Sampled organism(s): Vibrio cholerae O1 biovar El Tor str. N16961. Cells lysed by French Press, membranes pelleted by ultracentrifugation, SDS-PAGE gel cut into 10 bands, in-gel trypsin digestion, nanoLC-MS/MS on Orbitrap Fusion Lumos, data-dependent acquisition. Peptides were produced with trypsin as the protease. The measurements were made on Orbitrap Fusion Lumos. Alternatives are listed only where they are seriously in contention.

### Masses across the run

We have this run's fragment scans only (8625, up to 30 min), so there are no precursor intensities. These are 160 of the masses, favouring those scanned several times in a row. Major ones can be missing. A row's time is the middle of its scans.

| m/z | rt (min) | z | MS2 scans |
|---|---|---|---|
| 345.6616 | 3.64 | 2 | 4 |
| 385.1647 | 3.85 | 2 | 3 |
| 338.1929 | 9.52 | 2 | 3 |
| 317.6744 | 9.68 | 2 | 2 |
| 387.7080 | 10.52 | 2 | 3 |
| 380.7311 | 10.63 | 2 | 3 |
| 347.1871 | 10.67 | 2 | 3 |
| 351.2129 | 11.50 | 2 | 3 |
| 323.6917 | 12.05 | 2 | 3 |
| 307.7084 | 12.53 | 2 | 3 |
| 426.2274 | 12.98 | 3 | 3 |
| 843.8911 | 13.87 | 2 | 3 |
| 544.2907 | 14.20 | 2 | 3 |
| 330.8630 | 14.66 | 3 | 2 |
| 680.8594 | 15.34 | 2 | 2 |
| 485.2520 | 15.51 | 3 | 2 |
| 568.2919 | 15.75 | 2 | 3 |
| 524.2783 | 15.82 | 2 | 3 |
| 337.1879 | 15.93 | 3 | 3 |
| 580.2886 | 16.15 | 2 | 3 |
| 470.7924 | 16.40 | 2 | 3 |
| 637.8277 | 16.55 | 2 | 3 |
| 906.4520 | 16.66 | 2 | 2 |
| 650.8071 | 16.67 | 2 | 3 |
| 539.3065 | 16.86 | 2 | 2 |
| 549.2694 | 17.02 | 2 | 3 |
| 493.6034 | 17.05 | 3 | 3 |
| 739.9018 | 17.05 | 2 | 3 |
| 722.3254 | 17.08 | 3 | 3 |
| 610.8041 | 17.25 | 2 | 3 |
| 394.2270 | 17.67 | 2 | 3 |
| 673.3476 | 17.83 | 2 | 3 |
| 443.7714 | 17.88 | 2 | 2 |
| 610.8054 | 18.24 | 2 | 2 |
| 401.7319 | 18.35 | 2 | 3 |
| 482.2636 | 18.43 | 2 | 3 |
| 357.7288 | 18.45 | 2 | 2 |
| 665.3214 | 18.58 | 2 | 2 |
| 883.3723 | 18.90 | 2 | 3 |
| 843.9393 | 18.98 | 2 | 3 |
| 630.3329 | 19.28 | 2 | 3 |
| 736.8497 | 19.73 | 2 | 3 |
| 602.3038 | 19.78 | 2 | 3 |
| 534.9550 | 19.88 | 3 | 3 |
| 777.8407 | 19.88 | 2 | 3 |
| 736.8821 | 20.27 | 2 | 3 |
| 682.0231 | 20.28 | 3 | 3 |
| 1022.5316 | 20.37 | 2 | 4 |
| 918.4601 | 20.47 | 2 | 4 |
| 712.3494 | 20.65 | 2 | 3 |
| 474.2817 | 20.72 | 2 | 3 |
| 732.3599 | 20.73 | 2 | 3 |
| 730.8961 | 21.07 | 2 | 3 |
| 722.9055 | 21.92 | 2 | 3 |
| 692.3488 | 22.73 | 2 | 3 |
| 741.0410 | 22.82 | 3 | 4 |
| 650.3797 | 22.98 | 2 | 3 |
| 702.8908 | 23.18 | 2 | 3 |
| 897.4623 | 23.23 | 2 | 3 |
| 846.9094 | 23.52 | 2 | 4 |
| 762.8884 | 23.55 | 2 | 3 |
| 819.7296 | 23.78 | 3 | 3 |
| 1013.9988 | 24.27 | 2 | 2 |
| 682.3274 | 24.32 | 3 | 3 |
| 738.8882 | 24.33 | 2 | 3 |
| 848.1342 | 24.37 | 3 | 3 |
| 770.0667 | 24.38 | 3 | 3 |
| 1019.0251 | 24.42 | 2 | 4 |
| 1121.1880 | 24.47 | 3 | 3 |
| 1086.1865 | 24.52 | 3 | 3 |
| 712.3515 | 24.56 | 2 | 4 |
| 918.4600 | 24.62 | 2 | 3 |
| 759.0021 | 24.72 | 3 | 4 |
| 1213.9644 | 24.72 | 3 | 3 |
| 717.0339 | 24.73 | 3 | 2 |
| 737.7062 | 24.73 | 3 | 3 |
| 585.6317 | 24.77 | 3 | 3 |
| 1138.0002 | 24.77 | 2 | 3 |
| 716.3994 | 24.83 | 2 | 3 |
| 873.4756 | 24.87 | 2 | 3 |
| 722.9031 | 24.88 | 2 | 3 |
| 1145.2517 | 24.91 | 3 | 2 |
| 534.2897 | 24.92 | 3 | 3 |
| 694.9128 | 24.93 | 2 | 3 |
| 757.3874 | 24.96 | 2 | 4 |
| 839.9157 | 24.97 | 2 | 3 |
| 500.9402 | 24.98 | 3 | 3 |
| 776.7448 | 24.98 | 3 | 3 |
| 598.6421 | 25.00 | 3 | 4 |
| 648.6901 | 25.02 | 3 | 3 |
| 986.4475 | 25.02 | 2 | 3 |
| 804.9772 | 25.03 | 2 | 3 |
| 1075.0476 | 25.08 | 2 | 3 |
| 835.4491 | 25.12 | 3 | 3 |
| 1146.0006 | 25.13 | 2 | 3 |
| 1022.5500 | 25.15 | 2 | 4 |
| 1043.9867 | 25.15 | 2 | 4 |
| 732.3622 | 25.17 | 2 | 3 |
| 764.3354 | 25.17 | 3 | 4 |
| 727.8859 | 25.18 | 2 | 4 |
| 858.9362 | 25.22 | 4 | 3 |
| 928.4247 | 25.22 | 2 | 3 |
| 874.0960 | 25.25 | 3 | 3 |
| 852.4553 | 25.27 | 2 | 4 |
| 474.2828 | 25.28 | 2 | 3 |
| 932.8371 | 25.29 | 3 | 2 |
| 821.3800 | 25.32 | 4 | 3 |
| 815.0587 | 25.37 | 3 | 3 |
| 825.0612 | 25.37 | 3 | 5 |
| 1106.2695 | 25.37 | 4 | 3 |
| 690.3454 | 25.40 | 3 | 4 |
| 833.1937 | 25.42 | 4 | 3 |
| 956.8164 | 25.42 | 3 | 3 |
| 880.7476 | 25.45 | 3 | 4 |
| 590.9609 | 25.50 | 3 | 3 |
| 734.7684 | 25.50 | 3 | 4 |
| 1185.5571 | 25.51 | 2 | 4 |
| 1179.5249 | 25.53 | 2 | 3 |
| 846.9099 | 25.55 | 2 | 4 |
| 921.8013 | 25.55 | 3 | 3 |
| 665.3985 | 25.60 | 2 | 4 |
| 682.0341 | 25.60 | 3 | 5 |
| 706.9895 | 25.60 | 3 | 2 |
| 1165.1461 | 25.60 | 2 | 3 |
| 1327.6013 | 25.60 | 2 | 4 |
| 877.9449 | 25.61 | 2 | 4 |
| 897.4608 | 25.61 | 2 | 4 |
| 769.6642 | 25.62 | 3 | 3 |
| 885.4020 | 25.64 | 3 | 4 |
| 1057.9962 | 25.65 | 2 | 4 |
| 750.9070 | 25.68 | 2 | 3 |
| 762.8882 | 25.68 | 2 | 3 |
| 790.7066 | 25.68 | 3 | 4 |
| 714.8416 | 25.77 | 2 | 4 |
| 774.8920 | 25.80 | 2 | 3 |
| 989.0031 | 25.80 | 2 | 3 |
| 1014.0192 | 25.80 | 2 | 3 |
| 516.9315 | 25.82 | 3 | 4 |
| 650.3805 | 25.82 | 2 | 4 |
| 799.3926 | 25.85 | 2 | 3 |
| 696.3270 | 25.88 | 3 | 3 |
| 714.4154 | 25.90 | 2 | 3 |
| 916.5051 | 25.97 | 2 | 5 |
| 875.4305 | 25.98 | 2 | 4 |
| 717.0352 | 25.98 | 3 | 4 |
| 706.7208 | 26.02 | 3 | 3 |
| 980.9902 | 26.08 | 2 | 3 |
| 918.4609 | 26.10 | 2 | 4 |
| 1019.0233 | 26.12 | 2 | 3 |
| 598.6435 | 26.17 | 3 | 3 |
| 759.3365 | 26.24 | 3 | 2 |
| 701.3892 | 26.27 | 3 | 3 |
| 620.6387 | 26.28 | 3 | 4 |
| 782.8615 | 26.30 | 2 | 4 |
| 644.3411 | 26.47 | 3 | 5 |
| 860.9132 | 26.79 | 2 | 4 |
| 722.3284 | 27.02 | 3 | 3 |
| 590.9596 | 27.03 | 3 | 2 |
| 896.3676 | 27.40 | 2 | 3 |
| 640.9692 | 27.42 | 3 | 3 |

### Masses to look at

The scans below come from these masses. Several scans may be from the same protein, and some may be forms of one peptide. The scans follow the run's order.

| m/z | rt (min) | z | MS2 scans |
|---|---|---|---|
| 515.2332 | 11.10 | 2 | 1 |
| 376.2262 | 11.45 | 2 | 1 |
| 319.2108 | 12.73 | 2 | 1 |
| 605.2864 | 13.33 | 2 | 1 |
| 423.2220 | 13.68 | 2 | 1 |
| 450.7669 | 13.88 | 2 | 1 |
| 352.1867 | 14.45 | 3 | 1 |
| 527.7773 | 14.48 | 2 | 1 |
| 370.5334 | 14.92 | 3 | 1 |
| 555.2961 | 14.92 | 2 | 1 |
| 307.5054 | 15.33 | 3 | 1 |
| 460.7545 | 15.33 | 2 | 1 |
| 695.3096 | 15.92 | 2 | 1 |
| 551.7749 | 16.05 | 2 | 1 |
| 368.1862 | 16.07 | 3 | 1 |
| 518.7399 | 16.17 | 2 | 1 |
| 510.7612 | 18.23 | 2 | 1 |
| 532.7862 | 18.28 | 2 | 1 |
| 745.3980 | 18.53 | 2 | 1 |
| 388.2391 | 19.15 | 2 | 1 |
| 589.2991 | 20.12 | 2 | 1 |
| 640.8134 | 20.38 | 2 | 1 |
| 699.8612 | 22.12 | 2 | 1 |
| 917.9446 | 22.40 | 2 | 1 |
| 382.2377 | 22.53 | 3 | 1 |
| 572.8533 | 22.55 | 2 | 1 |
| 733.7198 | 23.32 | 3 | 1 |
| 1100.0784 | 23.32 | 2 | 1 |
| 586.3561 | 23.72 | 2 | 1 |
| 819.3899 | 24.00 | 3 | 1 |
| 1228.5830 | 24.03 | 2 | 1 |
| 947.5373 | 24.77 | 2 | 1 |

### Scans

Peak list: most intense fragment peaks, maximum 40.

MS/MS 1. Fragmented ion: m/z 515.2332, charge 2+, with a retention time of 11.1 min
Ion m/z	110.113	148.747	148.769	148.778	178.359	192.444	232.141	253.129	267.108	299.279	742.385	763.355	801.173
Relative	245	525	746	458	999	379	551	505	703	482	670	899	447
Possible identities:
1. EHTDSIDGR | very likely
Marked peaks:
* 232.141 = y2
* 267.108 = b2
* 763.355 = y7

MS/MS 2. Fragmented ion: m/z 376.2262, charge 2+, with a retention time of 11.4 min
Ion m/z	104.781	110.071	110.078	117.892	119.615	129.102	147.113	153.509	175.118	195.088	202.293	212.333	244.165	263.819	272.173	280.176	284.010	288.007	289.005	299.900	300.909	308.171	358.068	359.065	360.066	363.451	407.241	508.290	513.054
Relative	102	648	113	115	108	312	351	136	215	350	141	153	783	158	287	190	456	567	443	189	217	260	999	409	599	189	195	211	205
Possible identities:
1. HGIVTPK | near certain
Marked peaks:
* 110.071 = immonium H
* 129.102 = y1-H2O
* 147.113 = y1
* 195.088 = b2
* 244.165 = y2
* 280.176 = a3
* 308.171 = b3
* 407.241 = b4
* 508.290 = b5

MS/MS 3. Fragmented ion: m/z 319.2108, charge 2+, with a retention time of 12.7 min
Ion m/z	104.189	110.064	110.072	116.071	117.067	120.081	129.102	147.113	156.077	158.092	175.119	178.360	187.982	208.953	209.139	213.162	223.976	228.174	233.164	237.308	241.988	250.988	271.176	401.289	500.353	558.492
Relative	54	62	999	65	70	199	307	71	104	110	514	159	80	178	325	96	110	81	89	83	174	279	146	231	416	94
Possible identities: no reliable match

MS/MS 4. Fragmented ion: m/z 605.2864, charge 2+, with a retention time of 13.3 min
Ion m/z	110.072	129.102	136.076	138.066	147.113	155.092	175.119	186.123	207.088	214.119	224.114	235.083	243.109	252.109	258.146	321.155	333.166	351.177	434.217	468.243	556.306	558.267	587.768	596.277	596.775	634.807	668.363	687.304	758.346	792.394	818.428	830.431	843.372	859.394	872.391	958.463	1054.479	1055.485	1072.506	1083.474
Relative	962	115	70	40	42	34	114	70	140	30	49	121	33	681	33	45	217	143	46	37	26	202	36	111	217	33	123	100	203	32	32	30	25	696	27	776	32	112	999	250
Possible identities:
1. HNVTAEGYYR | near certain
Marked peaks:
* 110.072 = immonium H
* 136.076 = immonium Y
* 175.119 = y1
* 186.123 = internal-NV-CO
* 214.119 = internal-NV
* 224.114 = a2
* 235.083 = b2-NH3
* 252.109 = b2
* 321.155 = y2-NH3
* 333.166 = b3-H2O
* 351.177 = b3
* 434.217 = b4-H2O
* 558.267 = y4
* 596.277 = p-H2O²⁺
* 596.775 = p-NH3²⁺
* 687.304 = y5
* 758.346 = y6
* 859.394 = y7
* 872.391 = b8
* 958.463 = y8
* 1055.485 = y9-NH3
* 1072.506 = y9

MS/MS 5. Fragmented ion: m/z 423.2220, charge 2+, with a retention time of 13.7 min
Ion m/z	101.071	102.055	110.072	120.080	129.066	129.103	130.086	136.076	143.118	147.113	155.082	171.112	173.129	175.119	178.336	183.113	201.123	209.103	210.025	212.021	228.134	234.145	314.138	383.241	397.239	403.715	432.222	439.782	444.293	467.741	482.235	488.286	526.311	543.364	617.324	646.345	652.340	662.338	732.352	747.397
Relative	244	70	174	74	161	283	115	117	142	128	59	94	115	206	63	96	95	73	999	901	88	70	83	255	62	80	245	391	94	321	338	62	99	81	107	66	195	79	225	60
Possible identities:
1. IDELAER | very likely
Marked peaks:
* 102.055 = immonium E
* 175.119 = y1
* 201.123 = a2
* 488.286 = y4
* 617.324 = y5
* 732.352 = y6

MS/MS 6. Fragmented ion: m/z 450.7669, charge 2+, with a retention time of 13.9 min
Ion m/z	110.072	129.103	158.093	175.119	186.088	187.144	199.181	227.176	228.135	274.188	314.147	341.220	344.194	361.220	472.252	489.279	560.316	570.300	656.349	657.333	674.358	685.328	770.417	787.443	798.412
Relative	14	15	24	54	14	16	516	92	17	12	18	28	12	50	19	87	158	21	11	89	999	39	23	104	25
Possible identities:
1. LINAQSVR | near certain
Marked peaks:
* 158.093 = y1-NH3
* 175.119 = y1
* 186.088 = internal-NA
* 199.181 = a2
* 227.176 = b2
* 228.135 = internal-IN
* 274.188 = y2
* 314.147 = internal-NAQ
* 341.220 = b3
* 344.194 = y3-NH3
* 361.220 = y3
* 472.252 = y4-NH3
* 489.279 = y4
* 560.316 = y5
* 656.349 = y6-H2O
* 657.333 = y6-NH3
* 674.358 = y6
* 770.417 = y7-NH3
* 787.443 = y7

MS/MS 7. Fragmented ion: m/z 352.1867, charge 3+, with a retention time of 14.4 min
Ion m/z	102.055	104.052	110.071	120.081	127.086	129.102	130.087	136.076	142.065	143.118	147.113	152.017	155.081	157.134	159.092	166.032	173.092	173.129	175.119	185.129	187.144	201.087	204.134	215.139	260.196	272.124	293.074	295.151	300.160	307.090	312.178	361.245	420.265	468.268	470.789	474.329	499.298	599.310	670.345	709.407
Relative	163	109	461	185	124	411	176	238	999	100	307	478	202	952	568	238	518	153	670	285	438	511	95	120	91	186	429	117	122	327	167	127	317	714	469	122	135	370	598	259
Possible identities:
1. ALAEAMGVHR | near certain
Marked peaks:
* 102.055 = immonium E
* 104.052 = immonium M
* 110.071 = immonium H
* 157.134 = a2
* 175.119 = y1
* 185.129 = b2
* 272.124 = internal-AEA
* 295.151 = y2-NH3
* 300.160 = y5²⁺
* 312.178 = y2
* 468.268 = y4
* 599.310 = y5
* 670.345 = y6

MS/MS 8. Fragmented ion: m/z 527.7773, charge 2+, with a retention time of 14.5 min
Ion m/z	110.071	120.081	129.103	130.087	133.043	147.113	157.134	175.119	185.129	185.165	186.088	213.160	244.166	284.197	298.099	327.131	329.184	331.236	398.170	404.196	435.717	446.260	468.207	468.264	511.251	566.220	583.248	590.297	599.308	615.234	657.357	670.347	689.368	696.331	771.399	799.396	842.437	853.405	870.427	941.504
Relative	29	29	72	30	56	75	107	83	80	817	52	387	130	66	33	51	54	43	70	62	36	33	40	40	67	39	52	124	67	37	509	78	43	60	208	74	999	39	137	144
Same neutral mass as scan 7, in a different charge state and at about the same time. Recurring here: that scan's b2, y1, y4, y5 and y6.
Possible identities:
1. ALAEAMGVHR | very likely
Marked peaks:
* 110.071 = immonium H
* 157.134 = a2
* 175.119 = y1
* 185.129 = b2
* 435.717 = y8²⁺
* 468.264 = y4
* 599.308 = y5
* 670.347 = y6
* 799.396 = y7
* 853.405 = y8-NH3
* 870.427 = y8
Probably co-isolated: IVANPNDAIK, charge 2, m/z 527.80; its peaks: y1 147.113, b2 213.160, b3 284.197, y3 331.236, y4 446.260, y6 657.357, y7 771.399, y8 842.437, y9 941.504

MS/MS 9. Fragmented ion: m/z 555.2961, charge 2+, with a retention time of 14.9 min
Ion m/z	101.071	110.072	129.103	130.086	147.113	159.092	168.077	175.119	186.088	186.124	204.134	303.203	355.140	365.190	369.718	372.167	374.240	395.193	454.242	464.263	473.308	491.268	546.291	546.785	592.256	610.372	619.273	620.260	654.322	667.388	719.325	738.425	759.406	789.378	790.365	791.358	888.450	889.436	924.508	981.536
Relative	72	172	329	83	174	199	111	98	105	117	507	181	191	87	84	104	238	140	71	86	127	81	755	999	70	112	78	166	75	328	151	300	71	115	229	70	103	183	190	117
Possible identities:
1. QGWAGHVAVGK | near certain
Marked peaks:
* 101.071 = a1
* 110.072 = immonium H
* 129.103 = y1-H2O
* 130.086 = y1-NH3
* 147.113 = y1
* 159.092 = immonium W
* 168.077 = b2-H2O
* 186.088 = b2
* 186.124 = y2-H2O
* 204.134 = y2
* 303.203 = y3
* 355.140 = b3-NH3
* 369.718 = y8²⁺
* 372.167 = b3
* 374.240 = y4
* 395.193 = b8-H2O²⁺
* 454.242 = y9-NH3²⁺
* 473.308 = y5
* 491.268 = y10²⁺
* 546.291 = p-H2O²⁺
* 546.785 = p-NH3²⁺
* 610.372 = y6
* 619.273 = b6-H2O
* 620.260 = b6-NH3
* 667.388 = y7
* 719.325 = b7-NH3
* 738.425 = y8
* 789.378 = b8-H2O
* 790.365 = b8-NH3
* 888.450 = b9-H2O
* 889.436 = b9-NH3
* 924.508 = y9
* 981.536 = y10

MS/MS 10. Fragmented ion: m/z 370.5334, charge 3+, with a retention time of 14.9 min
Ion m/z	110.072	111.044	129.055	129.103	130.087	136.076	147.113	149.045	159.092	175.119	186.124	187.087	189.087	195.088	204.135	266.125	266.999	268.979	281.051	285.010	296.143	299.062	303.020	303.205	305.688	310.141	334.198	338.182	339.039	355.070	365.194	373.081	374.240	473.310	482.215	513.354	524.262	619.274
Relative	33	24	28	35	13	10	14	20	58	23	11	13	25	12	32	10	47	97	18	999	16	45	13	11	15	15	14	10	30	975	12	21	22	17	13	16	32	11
The same neutral mass as scan 9, at another charge and at about the same time. Shared peaks include scan 9's y1, y2, y3, y4 and y5.
Possible identities:
1. QGWAGHVAVGK | very likely
Marked peaks:
* 110.072 = immonium H
* 129.103 = y1-H2O
* 130.087 = y1-NH3
* 147.113 = y1
* 159.092 = immonium W
* 186.124 = y2-H2O
* 204.135 = y2
* 303.205 = y3
* 305.688 = y6²⁺
* 310.141 = b6-H2O²⁺
* 334.198 = y7²⁺
* 374.240 = y4
* 473.310 = y5
* 482.215 = b5-H2O
* 619.274 = b6-H2O

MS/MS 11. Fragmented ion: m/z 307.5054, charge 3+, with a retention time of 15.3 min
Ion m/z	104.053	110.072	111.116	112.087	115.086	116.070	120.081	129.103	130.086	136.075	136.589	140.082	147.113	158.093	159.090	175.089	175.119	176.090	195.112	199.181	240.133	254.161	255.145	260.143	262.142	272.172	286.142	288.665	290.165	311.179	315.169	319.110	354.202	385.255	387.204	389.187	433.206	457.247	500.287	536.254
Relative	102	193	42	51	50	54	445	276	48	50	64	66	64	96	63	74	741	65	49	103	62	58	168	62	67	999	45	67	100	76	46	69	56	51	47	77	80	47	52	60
Possible identities:
1. MKEFIPR | near certain
Marked peaks:
* 104.053 = immonium M
* 112.087 = immonium R-NH3
* 120.081 = immonium F
* 136.589 = y2²⁺
* 158.093 = y1-NH3
* 175.119 = y1
* 254.161 = y2-H2O
* 255.145 = y2-NH3
* 260.143 = b2
* 272.172 = y2
* 385.255 = y3
* 389.187 = b3
* 536.254 = b4

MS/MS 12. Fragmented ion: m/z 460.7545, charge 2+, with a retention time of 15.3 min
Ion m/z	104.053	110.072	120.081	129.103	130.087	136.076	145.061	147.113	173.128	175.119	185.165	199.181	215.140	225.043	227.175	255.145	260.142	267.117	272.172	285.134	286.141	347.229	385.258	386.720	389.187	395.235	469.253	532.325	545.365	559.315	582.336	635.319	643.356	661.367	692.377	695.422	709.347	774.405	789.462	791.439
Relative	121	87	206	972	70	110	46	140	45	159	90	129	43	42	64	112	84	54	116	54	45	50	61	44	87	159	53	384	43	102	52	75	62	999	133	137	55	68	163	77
The same neutral mass as scan 11, at another charge and at about the same time. Shared peaks include scan 11's b2, b3, y1, y2 and y3.
Possible identities:
1. MKEFIPR | near certain
Marked peaks:
* 104.053 = immonium M
* 120.081 = immonium F
* 175.119 = y1
* 255.145 = y2-NH3
* 260.142 = b2
* 272.172 = y2
* 385.258 = y3
* 386.720 = y6-NH3²⁺
* 389.187 = b3
* 395.235 = y6²⁺
* 532.325 = y4
* 643.356 = y5-H2O
* 661.367 = y5
* 789.462 = y6

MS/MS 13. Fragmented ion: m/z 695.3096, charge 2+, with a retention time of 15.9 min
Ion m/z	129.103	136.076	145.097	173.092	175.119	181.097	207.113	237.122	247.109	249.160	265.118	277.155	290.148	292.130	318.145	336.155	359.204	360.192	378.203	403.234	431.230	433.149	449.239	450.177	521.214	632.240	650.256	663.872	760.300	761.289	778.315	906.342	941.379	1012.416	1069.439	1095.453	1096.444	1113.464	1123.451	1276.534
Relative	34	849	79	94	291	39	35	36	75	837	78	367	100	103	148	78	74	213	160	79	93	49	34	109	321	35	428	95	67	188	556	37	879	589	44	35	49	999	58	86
Possible identities:
1. LYTAYQEAC[+57.0215]DR | near certain
Marked peaks:
* 136.076 = immonium Y
* 145.097 = internal-TA-CO
* 173.092 = internal-TA
* 175.119 = y1
* 237.122 = internal-YT-CO
* 247.109 = internal-YT-H2O
* 249.160 = a2
* 265.118 = internal-YT
* 277.155 = b2
* 290.148 = y2
* 292.130 = internal-YQ
* 318.145 = internal-YTA-H2O
* 336.155 = internal-YTA
* 360.192 = b3-H2O
* 378.203 = b3
* 431.230 = b4-H2O
* 433.149 = y3-NH3
* 449.239 = b4
* 450.177 = y3
* 521.214 = y4
* 632.240 = y5-H2O
* 650.256 = y5
* 760.300 = y6-H2O
* 761.289 = y6-NH3
* 778.315 = y6
* 941.379 = y7
* 1012.416 = y8
* 1095.453 = y9-H2O
* 1096.444 = y9-NH3
* 1113.464 = y9
* 1276.534 = y10

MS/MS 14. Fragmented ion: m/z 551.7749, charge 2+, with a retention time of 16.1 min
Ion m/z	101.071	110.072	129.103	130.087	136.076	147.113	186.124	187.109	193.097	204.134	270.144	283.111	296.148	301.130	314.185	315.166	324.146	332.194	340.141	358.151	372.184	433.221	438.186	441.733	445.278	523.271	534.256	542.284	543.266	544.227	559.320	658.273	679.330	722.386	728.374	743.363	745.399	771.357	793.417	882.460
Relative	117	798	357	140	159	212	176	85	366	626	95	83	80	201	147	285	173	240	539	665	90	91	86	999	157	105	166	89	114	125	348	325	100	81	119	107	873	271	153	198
Possible identities:
1. GYHWNIQGK | near certain
Marked peaks:
* 101.071 = immonium Q
* 110.072 = immonium H
* 129.103 = y1-H2O
* 130.087 = y1-NH3
* 136.076 = immonium Y
* 147.113 = y1
* 186.124 = y2-H2O
* 187.109 = y2-NH3
* 193.097 = a2
* 204.134 = y2
* 301.130 = internal-YH
* 314.185 = y3-H2O
* 315.166 = y3-NH3
* 324.146 = internal-HW
* 332.194 = y3
* 340.141 = b3-H2O
* 358.151 = b3
* 433.221 = y7-NH3²⁺
* 438.186 = internal-HWN
* 441.733 = y7²⁺
* 445.278 = y4
* 523.271 = y8²⁺
* 543.266 = p-NH3²⁺
* 544.227 = b4
* 559.320 = y5
* 658.273 = b5
* 728.374 = y6-NH3
* 743.363 = a6
* 745.399 = y6
* 771.357 = b6
* 882.460 = y7

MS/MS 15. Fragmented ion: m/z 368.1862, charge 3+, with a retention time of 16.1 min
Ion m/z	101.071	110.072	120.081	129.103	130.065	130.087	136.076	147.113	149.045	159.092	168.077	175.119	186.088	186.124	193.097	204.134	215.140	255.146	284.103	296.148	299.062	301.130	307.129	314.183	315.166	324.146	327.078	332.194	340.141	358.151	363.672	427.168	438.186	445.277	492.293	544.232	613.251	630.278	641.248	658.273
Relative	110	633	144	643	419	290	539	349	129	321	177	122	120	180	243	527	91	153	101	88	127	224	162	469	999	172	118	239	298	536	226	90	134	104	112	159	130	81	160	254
Same neutral mass as scan 14, in a different charge state and at about the same time. The peaks in common include that scan's b3, b4, b5, y1, y2, y3 and y4.
Possible identities:
1. GYHWNIQGK | near certain
Marked peaks:
* 101.071 = immonium Q
* 110.072 = immonium H
* 129.103 = y1-H2O
* 130.087 = y1-NH3
* 136.076 = immonium Y
* 147.113 = y1
* 159.092 = immonium W
* 186.088 = internal-QG
* 186.124 = y2-H2O
* 193.097 = a2
* 204.134 = y2
* 301.130 = internal-YH
* 314.183 = y3-H2O
* 315.166 = y3-NH3
* 324.146 = internal-HW
* 332.194 = y3
* 340.141 = b3-H2O
* 358.151 = b3
* 438.186 = internal-HWN
* 445.277 = y4
* 544.232 = b4
* 630.278 = a5
* 641.248 = b5-NH3
* 658.273 = b5

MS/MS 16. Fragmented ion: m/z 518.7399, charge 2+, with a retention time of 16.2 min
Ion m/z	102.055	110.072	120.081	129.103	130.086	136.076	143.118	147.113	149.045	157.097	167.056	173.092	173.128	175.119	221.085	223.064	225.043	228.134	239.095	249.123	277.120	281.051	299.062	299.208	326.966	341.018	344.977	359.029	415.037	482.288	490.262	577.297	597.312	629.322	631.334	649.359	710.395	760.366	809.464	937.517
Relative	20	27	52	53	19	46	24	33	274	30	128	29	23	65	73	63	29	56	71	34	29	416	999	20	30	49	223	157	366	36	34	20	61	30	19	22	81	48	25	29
Possible identities:
1. FEMSHMVR | very likely
Marked peaks:
* 102.055 = immonium E
* 110.072 = immonium H
* 120.081 = immonium F
* 175.119 = y1
* 249.123 = a2
* 277.120 = b2
* 629.322 = y5
* 760.366 = y6
Probably co-isolated: VGAVIDLGHR, charge 2, m/z 518.80; its peaks: b2 157.097, b3 228.134, y5 597.312, y6 710.395, y7 809.464, y9 937.517

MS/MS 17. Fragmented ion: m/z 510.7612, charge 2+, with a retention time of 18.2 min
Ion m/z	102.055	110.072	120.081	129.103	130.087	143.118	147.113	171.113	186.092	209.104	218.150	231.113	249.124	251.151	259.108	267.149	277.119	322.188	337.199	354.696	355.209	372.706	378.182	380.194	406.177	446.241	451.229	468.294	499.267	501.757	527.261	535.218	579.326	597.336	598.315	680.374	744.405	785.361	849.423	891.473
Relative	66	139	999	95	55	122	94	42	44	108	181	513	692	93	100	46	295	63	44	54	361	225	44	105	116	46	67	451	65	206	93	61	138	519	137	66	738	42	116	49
Possible identities:
1. EFFELHAK | near certain
Marked peaks:
* 102.055 = a1
* 110.072 = immonium H
* 120.081 = immonium F
* 129.103 = y1-H2O
* 130.087 = y1-NH3
* 147.113 = y1
* 209.104 = internal-HA
* 218.150 = y2
* 249.124 = a2
* 251.151 = internal-LH
* 259.108 = b2-H2O
* 277.119 = b2
* 322.188 = internal-LHA
* 337.199 = y3-H2O
* 355.209 = y3
* 372.706 = y6²⁺
* 380.194 = internal-ELH
* 406.177 = b3-H2O
* 446.241 = y7²⁺
* 451.229 = internal-ELHA
* 468.294 = y4
* 501.757 = p-H2O²⁺
* 527.261 = internal-FELH
* 535.218 = b4-H2O
* 579.326 = y5-H2O
* 597.336 = y5
* 744.405 = y6
* 785.361 = b6-H2O
* 891.473 = y7

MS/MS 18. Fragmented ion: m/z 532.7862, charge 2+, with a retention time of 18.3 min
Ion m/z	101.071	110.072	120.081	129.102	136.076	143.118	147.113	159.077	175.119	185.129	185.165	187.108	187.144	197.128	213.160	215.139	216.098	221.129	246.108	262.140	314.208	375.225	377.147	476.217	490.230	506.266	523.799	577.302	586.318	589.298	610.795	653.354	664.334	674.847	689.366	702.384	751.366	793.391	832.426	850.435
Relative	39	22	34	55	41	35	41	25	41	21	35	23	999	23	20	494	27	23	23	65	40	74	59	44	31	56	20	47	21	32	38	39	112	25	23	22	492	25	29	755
Possible identities:
1. TLVSSAMIDK | near certain
Marked peaks:
* 129.102 = y1-H2O
* 147.113 = y1
* 159.077 = internal-SA
* 185.165 = internal-LV-CO
* 187.108 = internal-VS
* 187.144 = a2
* 197.128 = b2-H2O
* 213.160 = internal-LV
* 215.139 = b2
* 246.108 = internal-SSA
* 262.140 = y2
* 314.208 = b3
* 375.225 = y3
* 377.147 = internal-SSAM
* 506.266 = y4
* 577.302 = y5
* 664.334 = y6
* 751.366 = y7
* 832.426 = y8-H2O
* 850.435 = y8

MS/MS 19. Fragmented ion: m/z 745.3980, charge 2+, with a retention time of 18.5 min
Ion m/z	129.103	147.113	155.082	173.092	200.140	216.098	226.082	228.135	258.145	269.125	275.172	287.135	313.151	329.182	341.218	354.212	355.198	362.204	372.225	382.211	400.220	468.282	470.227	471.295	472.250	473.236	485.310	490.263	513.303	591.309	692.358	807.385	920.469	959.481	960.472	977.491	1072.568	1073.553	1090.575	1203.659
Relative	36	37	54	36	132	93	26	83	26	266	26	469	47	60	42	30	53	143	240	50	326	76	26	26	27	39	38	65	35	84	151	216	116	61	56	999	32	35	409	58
Possible identities:
1. ATNLIGLDTTQSQK | near certain
Marked peaks:
* 129.103 = y1-H2O
* 147.113 = y1
* 155.082 = b2-H2O
* 173.092 = b2
* 200.140 = internal-NL-CO
* 216.098 = internal-TN
* 228.135 = internal-NL
* 258.145 = y2-NH3
* 269.125 = b3-H2O
* 275.172 = y2
* 287.135 = b3
* 329.182 = internal-TNL
* 341.218 = internal-NLI
* 362.204 = y3
* 372.225 = a4
* 382.211 = b4-H2O
* 400.220 = b4
* 472.250 = y4-H2O
* 473.236 = y4-NH3
* 485.310 = a5
* 490.263 = y4
* 513.303 = b5
* 591.309 = y5
* 692.358 = y6
* 807.385 = y7
* 920.469 = y8
* 959.481 = y9-H2O
* 960.472 = y9-NH3
* 977.491 = y9
* 1072.568 = y10-H2O
* 1073.553 = y10-NH3
* 1090.575 = y10
* 1203.659 = y11

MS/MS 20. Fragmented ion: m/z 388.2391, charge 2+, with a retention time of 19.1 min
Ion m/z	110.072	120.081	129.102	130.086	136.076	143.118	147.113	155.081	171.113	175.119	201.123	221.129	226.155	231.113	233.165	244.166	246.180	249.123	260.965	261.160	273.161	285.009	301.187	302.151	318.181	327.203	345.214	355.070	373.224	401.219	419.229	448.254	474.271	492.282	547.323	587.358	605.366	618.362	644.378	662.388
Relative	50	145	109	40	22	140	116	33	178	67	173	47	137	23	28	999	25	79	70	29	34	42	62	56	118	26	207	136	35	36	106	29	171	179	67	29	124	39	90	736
Possible identities:
1. LGIFTPK | near certain
Marked peaks:
* 120.081 = immonium F
* 129.102 = y1-H2O
* 130.086 = y1-NH3
* 143.118 = a2
* 147.113 = y1
* 171.113 = b2
* 221.129 = internal-FT-CO
* 226.155 = y2-H2O
* 231.113 = internal-FT-H2O
* 233.165 = internal-IF-CO
* 244.166 = y2
* 249.123 = internal-FT
* 261.160 = internal-IF
* 318.181 = internal-GIF
* 327.203 = y3-H2O
* 345.214 = y3
* 419.229 = internal-GIFT
* 474.271 = y4-H2O
* 492.282 = y4
* 587.358 = y5-H2O
* 605.366 = y5
* 644.378 = y6-H2O
* 662.388 = y6

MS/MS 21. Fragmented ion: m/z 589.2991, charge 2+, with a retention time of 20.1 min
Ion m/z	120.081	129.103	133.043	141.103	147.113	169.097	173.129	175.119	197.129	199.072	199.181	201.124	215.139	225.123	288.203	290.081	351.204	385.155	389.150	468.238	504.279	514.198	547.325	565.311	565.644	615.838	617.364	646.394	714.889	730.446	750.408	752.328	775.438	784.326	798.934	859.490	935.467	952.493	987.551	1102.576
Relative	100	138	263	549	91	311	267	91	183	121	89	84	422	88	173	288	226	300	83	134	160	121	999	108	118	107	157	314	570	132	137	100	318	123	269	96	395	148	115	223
Possible identities:
1. ELC[+57.0215]EVPVGFK | near certain
Marked peaks:
* 120.081 = immonium F
* 129.103 = y1-H2O
* 133.043 = immonium C(cam)
* 147.113 = y1
* 197.129 = internal-VP
* 215.139 = a2
* 225.123 = b2-H2O
* 290.081 = internal-C[+57.0215]E
* 351.204 = y3
* 385.155 = b3-H2O
* 389.150 = internal-C[+57.0215]EV
* 468.238 = y8²⁺
* 514.198 = b4-H2O
* 547.325 = y5
* 646.394 = y6
* 775.438 = y7
* 935.467 = y8
Probably co-isolated: APPAPTKDQELLSEIR, charge 3, m/z 588.99; its peaks: b2 169.097, y1 175.119, y2 288.203, y4 504.279, y5 617.364, y6 730.446, y7 859.490, y8 987.551, y9 1102.576

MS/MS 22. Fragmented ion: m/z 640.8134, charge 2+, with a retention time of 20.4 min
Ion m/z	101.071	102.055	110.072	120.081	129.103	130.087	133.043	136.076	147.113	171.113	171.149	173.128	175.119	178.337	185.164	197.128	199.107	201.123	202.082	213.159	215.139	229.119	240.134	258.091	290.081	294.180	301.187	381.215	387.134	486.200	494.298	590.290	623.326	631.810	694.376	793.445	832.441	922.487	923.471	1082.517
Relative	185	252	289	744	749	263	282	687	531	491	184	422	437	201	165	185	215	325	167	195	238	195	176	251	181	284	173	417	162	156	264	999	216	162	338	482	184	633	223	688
Possible identities:
1. TPC[+57.0215]EVAEISFK | near certain
Marked peaks:
* 102.055 = immonium E
* 120.081 = immonium F
* 129.103 = y1-H2O
* 130.087 = y1-NH3
* 133.043 = immonium C(cam)
* 147.113 = y1
* 171.113 = a2
* 173.128 = internal-IS-CO
* 199.107 = b2
* 201.123 = internal-IS
* 229.119 = internal-EV
* 258.091 = internal-PC[+57.0215]
* 290.081 = internal-C[+57.0215]E
* 294.180 = y2
* 381.215 = y3
* 387.134 = internal-PC[+57.0215]E
* 486.200 = internal-PC[+57.0215]EV
* 494.298 = y4
* 590.290 = y10²⁺
* 631.810 = p-H2O²⁺
* 694.376 = y6
* 793.445 = y7
* 922.487 = y8
* 1082.517 = y9

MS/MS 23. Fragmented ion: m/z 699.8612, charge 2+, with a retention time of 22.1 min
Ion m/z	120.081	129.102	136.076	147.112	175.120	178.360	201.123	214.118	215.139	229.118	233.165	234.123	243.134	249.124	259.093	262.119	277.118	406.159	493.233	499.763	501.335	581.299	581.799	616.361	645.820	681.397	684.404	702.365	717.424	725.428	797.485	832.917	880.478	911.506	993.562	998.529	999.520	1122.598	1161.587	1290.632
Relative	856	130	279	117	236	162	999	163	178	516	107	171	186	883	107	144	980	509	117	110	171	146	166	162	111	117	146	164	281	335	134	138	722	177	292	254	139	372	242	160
Possible identities:
1. FEEIYTDLQLK | near certain
Marked peaks:
* 120.081 = immonium F
* 129.102 = y1-H2O
* 136.076 = immonium Y
* 147.112 = y1
* 201.123 = internal-DL-CO
* 215.139 = internal-EI-CO
* 229.118 = internal-DL
* 243.134 = internal-EI
* 249.124 = a2
* 259.093 = internal-EE
* 277.118 = b2
* 406.159 = b3
* 501.335 = y4
* 616.361 = y5
* 717.424 = y6
* 880.478 = y7
* 993.562 = y8
* 1122.598 = y9

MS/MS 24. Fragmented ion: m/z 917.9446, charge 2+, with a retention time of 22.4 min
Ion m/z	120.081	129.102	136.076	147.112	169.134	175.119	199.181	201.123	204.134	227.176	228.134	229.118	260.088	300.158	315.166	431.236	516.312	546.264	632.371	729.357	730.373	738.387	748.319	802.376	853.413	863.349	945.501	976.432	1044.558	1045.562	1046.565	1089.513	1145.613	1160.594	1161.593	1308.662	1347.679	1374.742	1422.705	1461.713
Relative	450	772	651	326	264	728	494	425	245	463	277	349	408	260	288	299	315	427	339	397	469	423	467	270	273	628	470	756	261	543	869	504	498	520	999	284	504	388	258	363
Possible identities:
1. LLEDFQIIDSDDQQR | near certain
Marked peaks:
* 120.081 = immonium F
* 175.119 = y1
* 199.181 = a2
* 227.176 = b2
* 431.236 = y3
* 546.264 = y4
* 748.319 = y6
* 863.349 = y7
* 976.432 = y8
* 1089.513 = y9
Probably co-isolated: AGVDANYTVNDSLALQGK, charge 2, m/z 918.46; its peaks: y1 147.112, y2 204.134, b3 228.134, y5 516.312, y9 945.501, y11 1145.613

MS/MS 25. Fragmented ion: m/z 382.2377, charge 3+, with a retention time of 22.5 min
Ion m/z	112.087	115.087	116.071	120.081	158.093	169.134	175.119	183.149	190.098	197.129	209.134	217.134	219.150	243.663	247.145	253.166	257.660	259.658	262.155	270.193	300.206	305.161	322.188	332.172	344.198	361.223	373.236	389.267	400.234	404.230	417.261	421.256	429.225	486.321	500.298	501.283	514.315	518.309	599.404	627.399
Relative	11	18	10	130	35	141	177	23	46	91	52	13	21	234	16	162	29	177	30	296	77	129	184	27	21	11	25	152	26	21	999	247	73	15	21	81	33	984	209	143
Possible identities:
1. LRFPLPVFR | near certain
Marked peaks:
* 112.087 = immonium R-NH3
* 120.081 = immonium F
* 158.093 = y1-NH3
* 169.134 = internal-PV-CO
* 175.119 = y1
* 197.129 = internal-PV
* 209.134 = b3²⁺
* 219.150 = internal-VF-CO
* 247.145 = internal-VF
* 253.166 = b2-NH3
* 257.660 = b4²⁺
* 259.658 = y4²⁺
* 270.193 = b2
* 305.161 = y2-NH3
* 322.188 = y2
* 344.198 = internal-PVF
* 389.267 = a3
* 400.234 = b3-NH3
* 404.230 = y3-NH3
* 417.261 = b3
* 421.256 = y3
* 486.321 = a4
* 500.298 = y4-H2O
* 501.283 = y4-NH3
* 514.315 = b4
* 518.309 = y4
* 599.404 = a5
* 627.399 = b5

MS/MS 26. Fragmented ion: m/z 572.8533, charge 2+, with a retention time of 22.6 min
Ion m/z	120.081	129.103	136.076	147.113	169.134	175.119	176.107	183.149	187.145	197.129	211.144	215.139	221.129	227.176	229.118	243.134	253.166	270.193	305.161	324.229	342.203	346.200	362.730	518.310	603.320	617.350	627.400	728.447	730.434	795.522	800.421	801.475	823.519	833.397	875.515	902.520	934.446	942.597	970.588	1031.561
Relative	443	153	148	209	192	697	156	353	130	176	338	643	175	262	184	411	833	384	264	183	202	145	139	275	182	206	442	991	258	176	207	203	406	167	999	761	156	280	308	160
Same neutral mass as scan 25, in a different charge state and at about the same time. The peaks in common include that scan's b2, b5, y1 and y4.
Possible identities:
1. LRFPLPVFR | near certain
Marked peaks:
* 120.081 = immonium F
* 169.134 = internal-PV-CO
* 175.119 = y1
* 183.149 = internal-PL-CO
* 197.129 = internal-PV
* 211.144 = internal-PL
* 253.166 = b2-NH3
* 270.193 = b2
* 305.161 = y2-NH3
* 362.730 = b6²⁺
* 518.310 = y4
* 627.400 = b5
* 728.447 = y6
* 795.522 = a7
* 823.519 = b7
* 875.515 = y7
* 942.597 = a8
* 970.588 = b8

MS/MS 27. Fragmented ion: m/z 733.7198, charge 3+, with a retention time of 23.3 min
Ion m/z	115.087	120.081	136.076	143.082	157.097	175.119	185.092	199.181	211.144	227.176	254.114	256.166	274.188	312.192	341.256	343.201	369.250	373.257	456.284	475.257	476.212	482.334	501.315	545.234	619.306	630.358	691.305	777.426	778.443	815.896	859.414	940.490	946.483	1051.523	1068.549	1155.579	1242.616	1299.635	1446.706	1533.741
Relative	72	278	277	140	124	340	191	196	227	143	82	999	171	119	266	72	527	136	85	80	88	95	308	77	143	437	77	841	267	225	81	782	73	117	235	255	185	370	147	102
Possible identities:
1. AALIISPSFGSSQYFEQVVR | near certain
Marked peaks:
* 115.087 = a2
* 120.081 = immonium F
* 136.076 = immonium Y
* 143.082 = b2
* 157.097 = internal-SP-CO
* 175.119 = y1
* 185.092 = internal-SP
* 199.181 = internal-LI-CO
* 227.176 = internal-LI
* 256.166 = b3
* 274.188 = y2
* 341.256 = a4
* 369.250 = b4
* 373.257 = y3
* 476.212 = internal-PSFGS
* 482.334 = b5
* 501.315 = y4
* 630.358 = y5
* 777.426 = y6
* 815.896 = y14²⁺
* 859.414 = y15²⁺
* 940.490 = y7
* 1051.523 = y8-NH3
* 1068.549 = y8
* 1155.579 = y9
* 1242.616 = y10
* 1299.635 = y11
* 1446.706 = y12
* 1533.741 = y13

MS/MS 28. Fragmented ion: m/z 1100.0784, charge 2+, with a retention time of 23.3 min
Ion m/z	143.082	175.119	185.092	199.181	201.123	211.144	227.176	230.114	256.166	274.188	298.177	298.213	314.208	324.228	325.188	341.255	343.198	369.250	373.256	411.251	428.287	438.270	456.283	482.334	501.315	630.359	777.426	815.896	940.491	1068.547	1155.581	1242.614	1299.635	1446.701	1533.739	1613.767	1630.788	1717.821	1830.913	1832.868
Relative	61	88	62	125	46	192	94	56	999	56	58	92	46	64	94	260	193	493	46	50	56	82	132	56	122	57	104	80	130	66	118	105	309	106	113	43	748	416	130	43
Same neutral mass as scan 27, at another charge and at about the same time. Recurring here: that scan's y7, y8, y9, y10, y11, y12, y13 and y14²⁺.
Possible identities:
1. AALIISPSFGSSQYFEQVVR | near certain
Marked peaks:
* 143.082 = b2
* 175.119 = y1
* 185.092 = internal-SP
* 199.181 = internal-LI-CO
* 201.123 = internal-IS
* 227.176 = internal-LI
* 256.166 = b3
* 274.188 = y2
* 298.177 = internal-ISP
* 298.213 = internal-ALI
* 314.208 = internal-IIS
* 341.255 = a4
* 369.250 = b4
* 373.256 = y3
* 482.334 = b5
* 501.315 = y4
* 630.359 = y5
* 777.426 = y6
* 815.896 = y14²⁺
* 940.491 = y7
* 1068.547 = y8
* 1155.581 = y9
* 1242.614 = y10
* 1299.635 = y11
* 1446.701 = y12
* 1533.739 = y13
* 1613.767 = y14-NH3
* 1630.788 = y14
* 1717.821 = y15
* 1830.913 = y16

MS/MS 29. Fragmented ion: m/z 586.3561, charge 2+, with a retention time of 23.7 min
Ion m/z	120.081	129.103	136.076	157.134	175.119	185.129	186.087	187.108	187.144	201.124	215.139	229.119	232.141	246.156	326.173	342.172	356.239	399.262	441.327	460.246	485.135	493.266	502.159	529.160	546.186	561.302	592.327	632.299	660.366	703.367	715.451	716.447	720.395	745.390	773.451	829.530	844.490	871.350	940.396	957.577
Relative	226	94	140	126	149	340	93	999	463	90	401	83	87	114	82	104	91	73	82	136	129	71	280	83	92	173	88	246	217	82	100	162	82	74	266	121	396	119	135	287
Possible identities:
1. TLIALVSDIAR | near certain
Marked peaks:
* 175.119 = y1
* 187.144 = a2
* 215.139 = b2
* 246.156 = y2
* 399.262 = b4
* 561.302 = y5
* 660.366 = y6
* 773.451 = y7
* 844.490 = y8
* 957.577 = y9

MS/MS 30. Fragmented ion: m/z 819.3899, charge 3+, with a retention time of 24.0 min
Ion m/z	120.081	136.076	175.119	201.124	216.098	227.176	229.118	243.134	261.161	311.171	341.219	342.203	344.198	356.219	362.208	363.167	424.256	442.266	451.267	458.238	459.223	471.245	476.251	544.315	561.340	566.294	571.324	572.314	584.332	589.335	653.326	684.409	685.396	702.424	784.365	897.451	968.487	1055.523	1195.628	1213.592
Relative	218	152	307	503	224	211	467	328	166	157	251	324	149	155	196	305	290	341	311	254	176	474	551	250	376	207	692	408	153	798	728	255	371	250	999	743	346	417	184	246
Possible identities:
1. DILELAGETGDEGTSALMSDYIR | near certain
Marked peaks:
* 136.076 = immonium Y
* 175.119 = y1
* 201.124 = a2
* 227.176 = internal-IL
* 229.118 = b2
* 243.134 = internal-LE
* 342.203 = b3
* 356.219 = internal-ILE
* 451.267 = y3
* 471.245 = b4
* 566.294 = y4
* 584.332 = b5
* 653.326 = y5
* 784.365 = y6
* 897.451 = y7
* 968.487 = y8
* 1055.523 = y9
* 1213.592 = y11

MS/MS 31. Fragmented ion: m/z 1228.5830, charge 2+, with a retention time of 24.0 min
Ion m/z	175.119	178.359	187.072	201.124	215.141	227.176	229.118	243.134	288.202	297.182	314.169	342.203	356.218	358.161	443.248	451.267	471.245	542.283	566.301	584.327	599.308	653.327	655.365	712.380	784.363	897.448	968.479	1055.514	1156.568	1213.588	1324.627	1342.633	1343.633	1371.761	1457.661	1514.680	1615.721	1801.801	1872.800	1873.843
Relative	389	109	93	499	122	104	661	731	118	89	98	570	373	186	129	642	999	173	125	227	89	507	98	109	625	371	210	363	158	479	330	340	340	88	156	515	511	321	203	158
The same neutral mass as scan 30, at another charge and at about the same time. The peaks in common include scan 30's y3, y4, y5, y6, y7, y8, y9 and y11.
Possible identities:
1. DILELAGETGDEGTSALMSDYIR | near certain
Marked peaks:
* 175.119 = y1
* 187.072 = internal-GE
* 201.124 = a2
* 215.141 = internal-LE-CO
* 227.176 = internal-IL
* 229.118 = b2
* 243.134 = internal-LE
* 288.202 = y2
* 314.169 = internal-ELA
* 342.203 = b3
* 356.218 = internal-ILE
* 443.248 = a4
* 451.267 = y3
* 471.245 = b4
* 566.301 = y4
* 584.327 = b5
* 653.327 = y5
* 655.365 = b6
* 712.380 = b7
* 784.363 = y6
* 897.448 = y7
* 968.479 = y8
* 1055.514 = y9
* 1156.568 = y10
* 1213.588 = y11
* 1324.627 = y12-H2O
* 1342.633 = y12
* 1343.633 = y12 13C
* 1457.661 = y13
* 1514.680 = y14
* 1615.721 = y15
* 1801.801 = y17

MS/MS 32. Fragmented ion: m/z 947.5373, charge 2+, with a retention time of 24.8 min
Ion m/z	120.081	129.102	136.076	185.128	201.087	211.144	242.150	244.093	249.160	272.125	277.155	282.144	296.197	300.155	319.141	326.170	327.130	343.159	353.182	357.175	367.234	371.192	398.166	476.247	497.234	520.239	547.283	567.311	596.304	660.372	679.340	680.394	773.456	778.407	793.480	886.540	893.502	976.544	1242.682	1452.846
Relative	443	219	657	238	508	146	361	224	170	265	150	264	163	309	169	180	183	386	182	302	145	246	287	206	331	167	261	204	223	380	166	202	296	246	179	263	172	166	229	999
Possible identities:
1. EAVAAPLENLLILAGAGSGK | near certain
Marked peaks:
* 129.102 = y1-H2O
* 201.087 = b2
* 242.150 = internal-AVA
* 282.144 = b3-H2O
* 300.155 = b3
* 353.182 = b4-H2O
* 357.175 = internal-LEN
* 371.192 = b4
* 476.247 = y6
* 547.283 = y7
* 567.311 = internal-PLENL
* 660.372 = y8
* 680.394 = internal-PLENLL
* 773.456 = y9
* 886.540 = y10
* 1452.846 = y15

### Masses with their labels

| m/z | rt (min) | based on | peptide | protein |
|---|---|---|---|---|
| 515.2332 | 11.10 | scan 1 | EHTDSIDGR | DPS family protein (Q9KVK4) |
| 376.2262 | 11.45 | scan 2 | HGIVTPK | Phosphoglucomutase (Q9KQA5) |
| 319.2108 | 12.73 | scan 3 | unknown | - |
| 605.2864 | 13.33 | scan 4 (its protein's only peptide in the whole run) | HNVTAEGYYR | rpmF (rests on one peptide) |
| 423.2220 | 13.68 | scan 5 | IDELAER | DPS family protein (Q9KVK4) |
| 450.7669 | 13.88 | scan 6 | LINAQSVR | Iron-containing alcohol dehydrogenase family protein RfbM (Q9KVA0) |
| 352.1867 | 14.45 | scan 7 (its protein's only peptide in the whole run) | ALAEAMGVHR | higA-1 (rests on one peptide) |
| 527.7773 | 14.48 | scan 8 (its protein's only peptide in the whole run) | ALAEAMGVHR | higA-1 (rests on one peptide) |
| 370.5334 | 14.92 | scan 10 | QGWAGHVAVGK | Phosphoglucomutase (Q9KQA5) |
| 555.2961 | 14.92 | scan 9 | QGWAGHVAVGK | Phosphoglucomutase (Q9KQA5) |
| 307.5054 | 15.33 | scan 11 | MKEFIPR | lepA |
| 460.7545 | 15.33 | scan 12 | MKEFIPR | lepA |
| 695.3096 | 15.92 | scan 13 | LYTAYQEAC[+57.0215]DR | DNA 3'-5' helicase (Q9KVF6) |
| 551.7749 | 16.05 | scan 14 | GYHWNIQGK | DPS family protein (Q9KVK4) |
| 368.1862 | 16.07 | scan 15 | GYHWNIQGK | DPS family protein (Q9KVK4) |
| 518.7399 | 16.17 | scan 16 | FEMSHMVR | lepA |
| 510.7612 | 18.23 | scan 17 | EFFELHAK | DPS family protein (Q9KVK4) |
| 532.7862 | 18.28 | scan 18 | TLVSSAMIDK | Phosphoglucomutase (Q9KQA5) |
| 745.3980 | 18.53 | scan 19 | ATNLIGLDTTQSQK | DPS family protein (Q9KVK4) |
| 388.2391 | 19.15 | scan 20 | LGIFTPK | lepA |
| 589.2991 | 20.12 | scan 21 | ELC[+57.0215]EVPVGFK | Phosphoglucomutase (Q9KQA5) |
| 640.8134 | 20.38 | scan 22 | TPC[+57.0215]EVAEISFK | Cyclic AMP receptor protein (Q9KNW6) |
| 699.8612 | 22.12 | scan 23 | FEEIYTDLQLK | DPS family protein (Q9KVK4) |
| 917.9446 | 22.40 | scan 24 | LLEDFQIIDSDDQQR | DNA 3'-5' helicase (Q9KVF6) |
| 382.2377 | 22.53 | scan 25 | LRFPLPVFR | Iron-containing alcohol dehydrogenase family protein RfbM (Q9KVA0) |
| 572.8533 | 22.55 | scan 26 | LRFPLPVFR | Iron-containing alcohol dehydrogenase family protein RfbM (Q9KVA0) |
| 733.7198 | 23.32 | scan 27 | AALIISPSFGSSQYFEQVVR | Iron-containing alcohol dehydrogenase family protein RfbM (Q9KVA0) |
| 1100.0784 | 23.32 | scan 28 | AALIISPSFGSSQYFEQVVR | Iron-containing alcohol dehydrogenase family protein RfbM (Q9KVA0) |
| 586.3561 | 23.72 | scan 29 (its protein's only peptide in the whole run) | TLIALVSDIAR | AAA+ ATPase domain-containing protein (Q9KPI2) (rests on one peptide) |
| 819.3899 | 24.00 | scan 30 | DILELAGETGDEGTSALMSDYIR | DPS family protein (Q9KVK4) |
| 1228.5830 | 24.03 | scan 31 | DILELAGETGDEGTSALMSDYIR | DPS family protein (Q9KVK4) |
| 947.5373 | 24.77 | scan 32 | EAVAAPLENLLILAGAGSGK | DNA 3'-5' helicase (Q9KVF6) |

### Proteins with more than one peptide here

- Scans 1, 5, 14, 15, 17, 19, 23, 30 and 31: 7 peptides of DPS family protein (VC_0139, Q9KVK4). These scans cover residues 2-15, 36-70, 93-101 and 120-142 of its 156 residues.
- Scans 2, 9, 10, 18 and 21: 4 peptides of Phosphoglucomutase (VC_2095, Q9KQA5). These scans cover residues 310-316, 337-357 and 365-374 of its 548 residues.
- Scans 6, 25, 26, 27 and 28: 3 peptides of Iron-containing alcohol dehydrogenase family protein RfbM (VC_0250, Q9KVA0). These scans cover residues 4-12 and 35-62 of its 374 residues.
- Scans 11, 12, 16 and 20: 3 peptides of Elongation factor 4 (lepA, Q9KPB0). These scans cover residues 237-243, 475-482 and 515-521 of its 597 residues.
- Scans 13, 24 and 32: 3 peptides of DNA 3'-5' helicase (VC_0190, Q9KVF6). These scans cover residues 17-36, 108-122 and 173-183 of its 723 residues.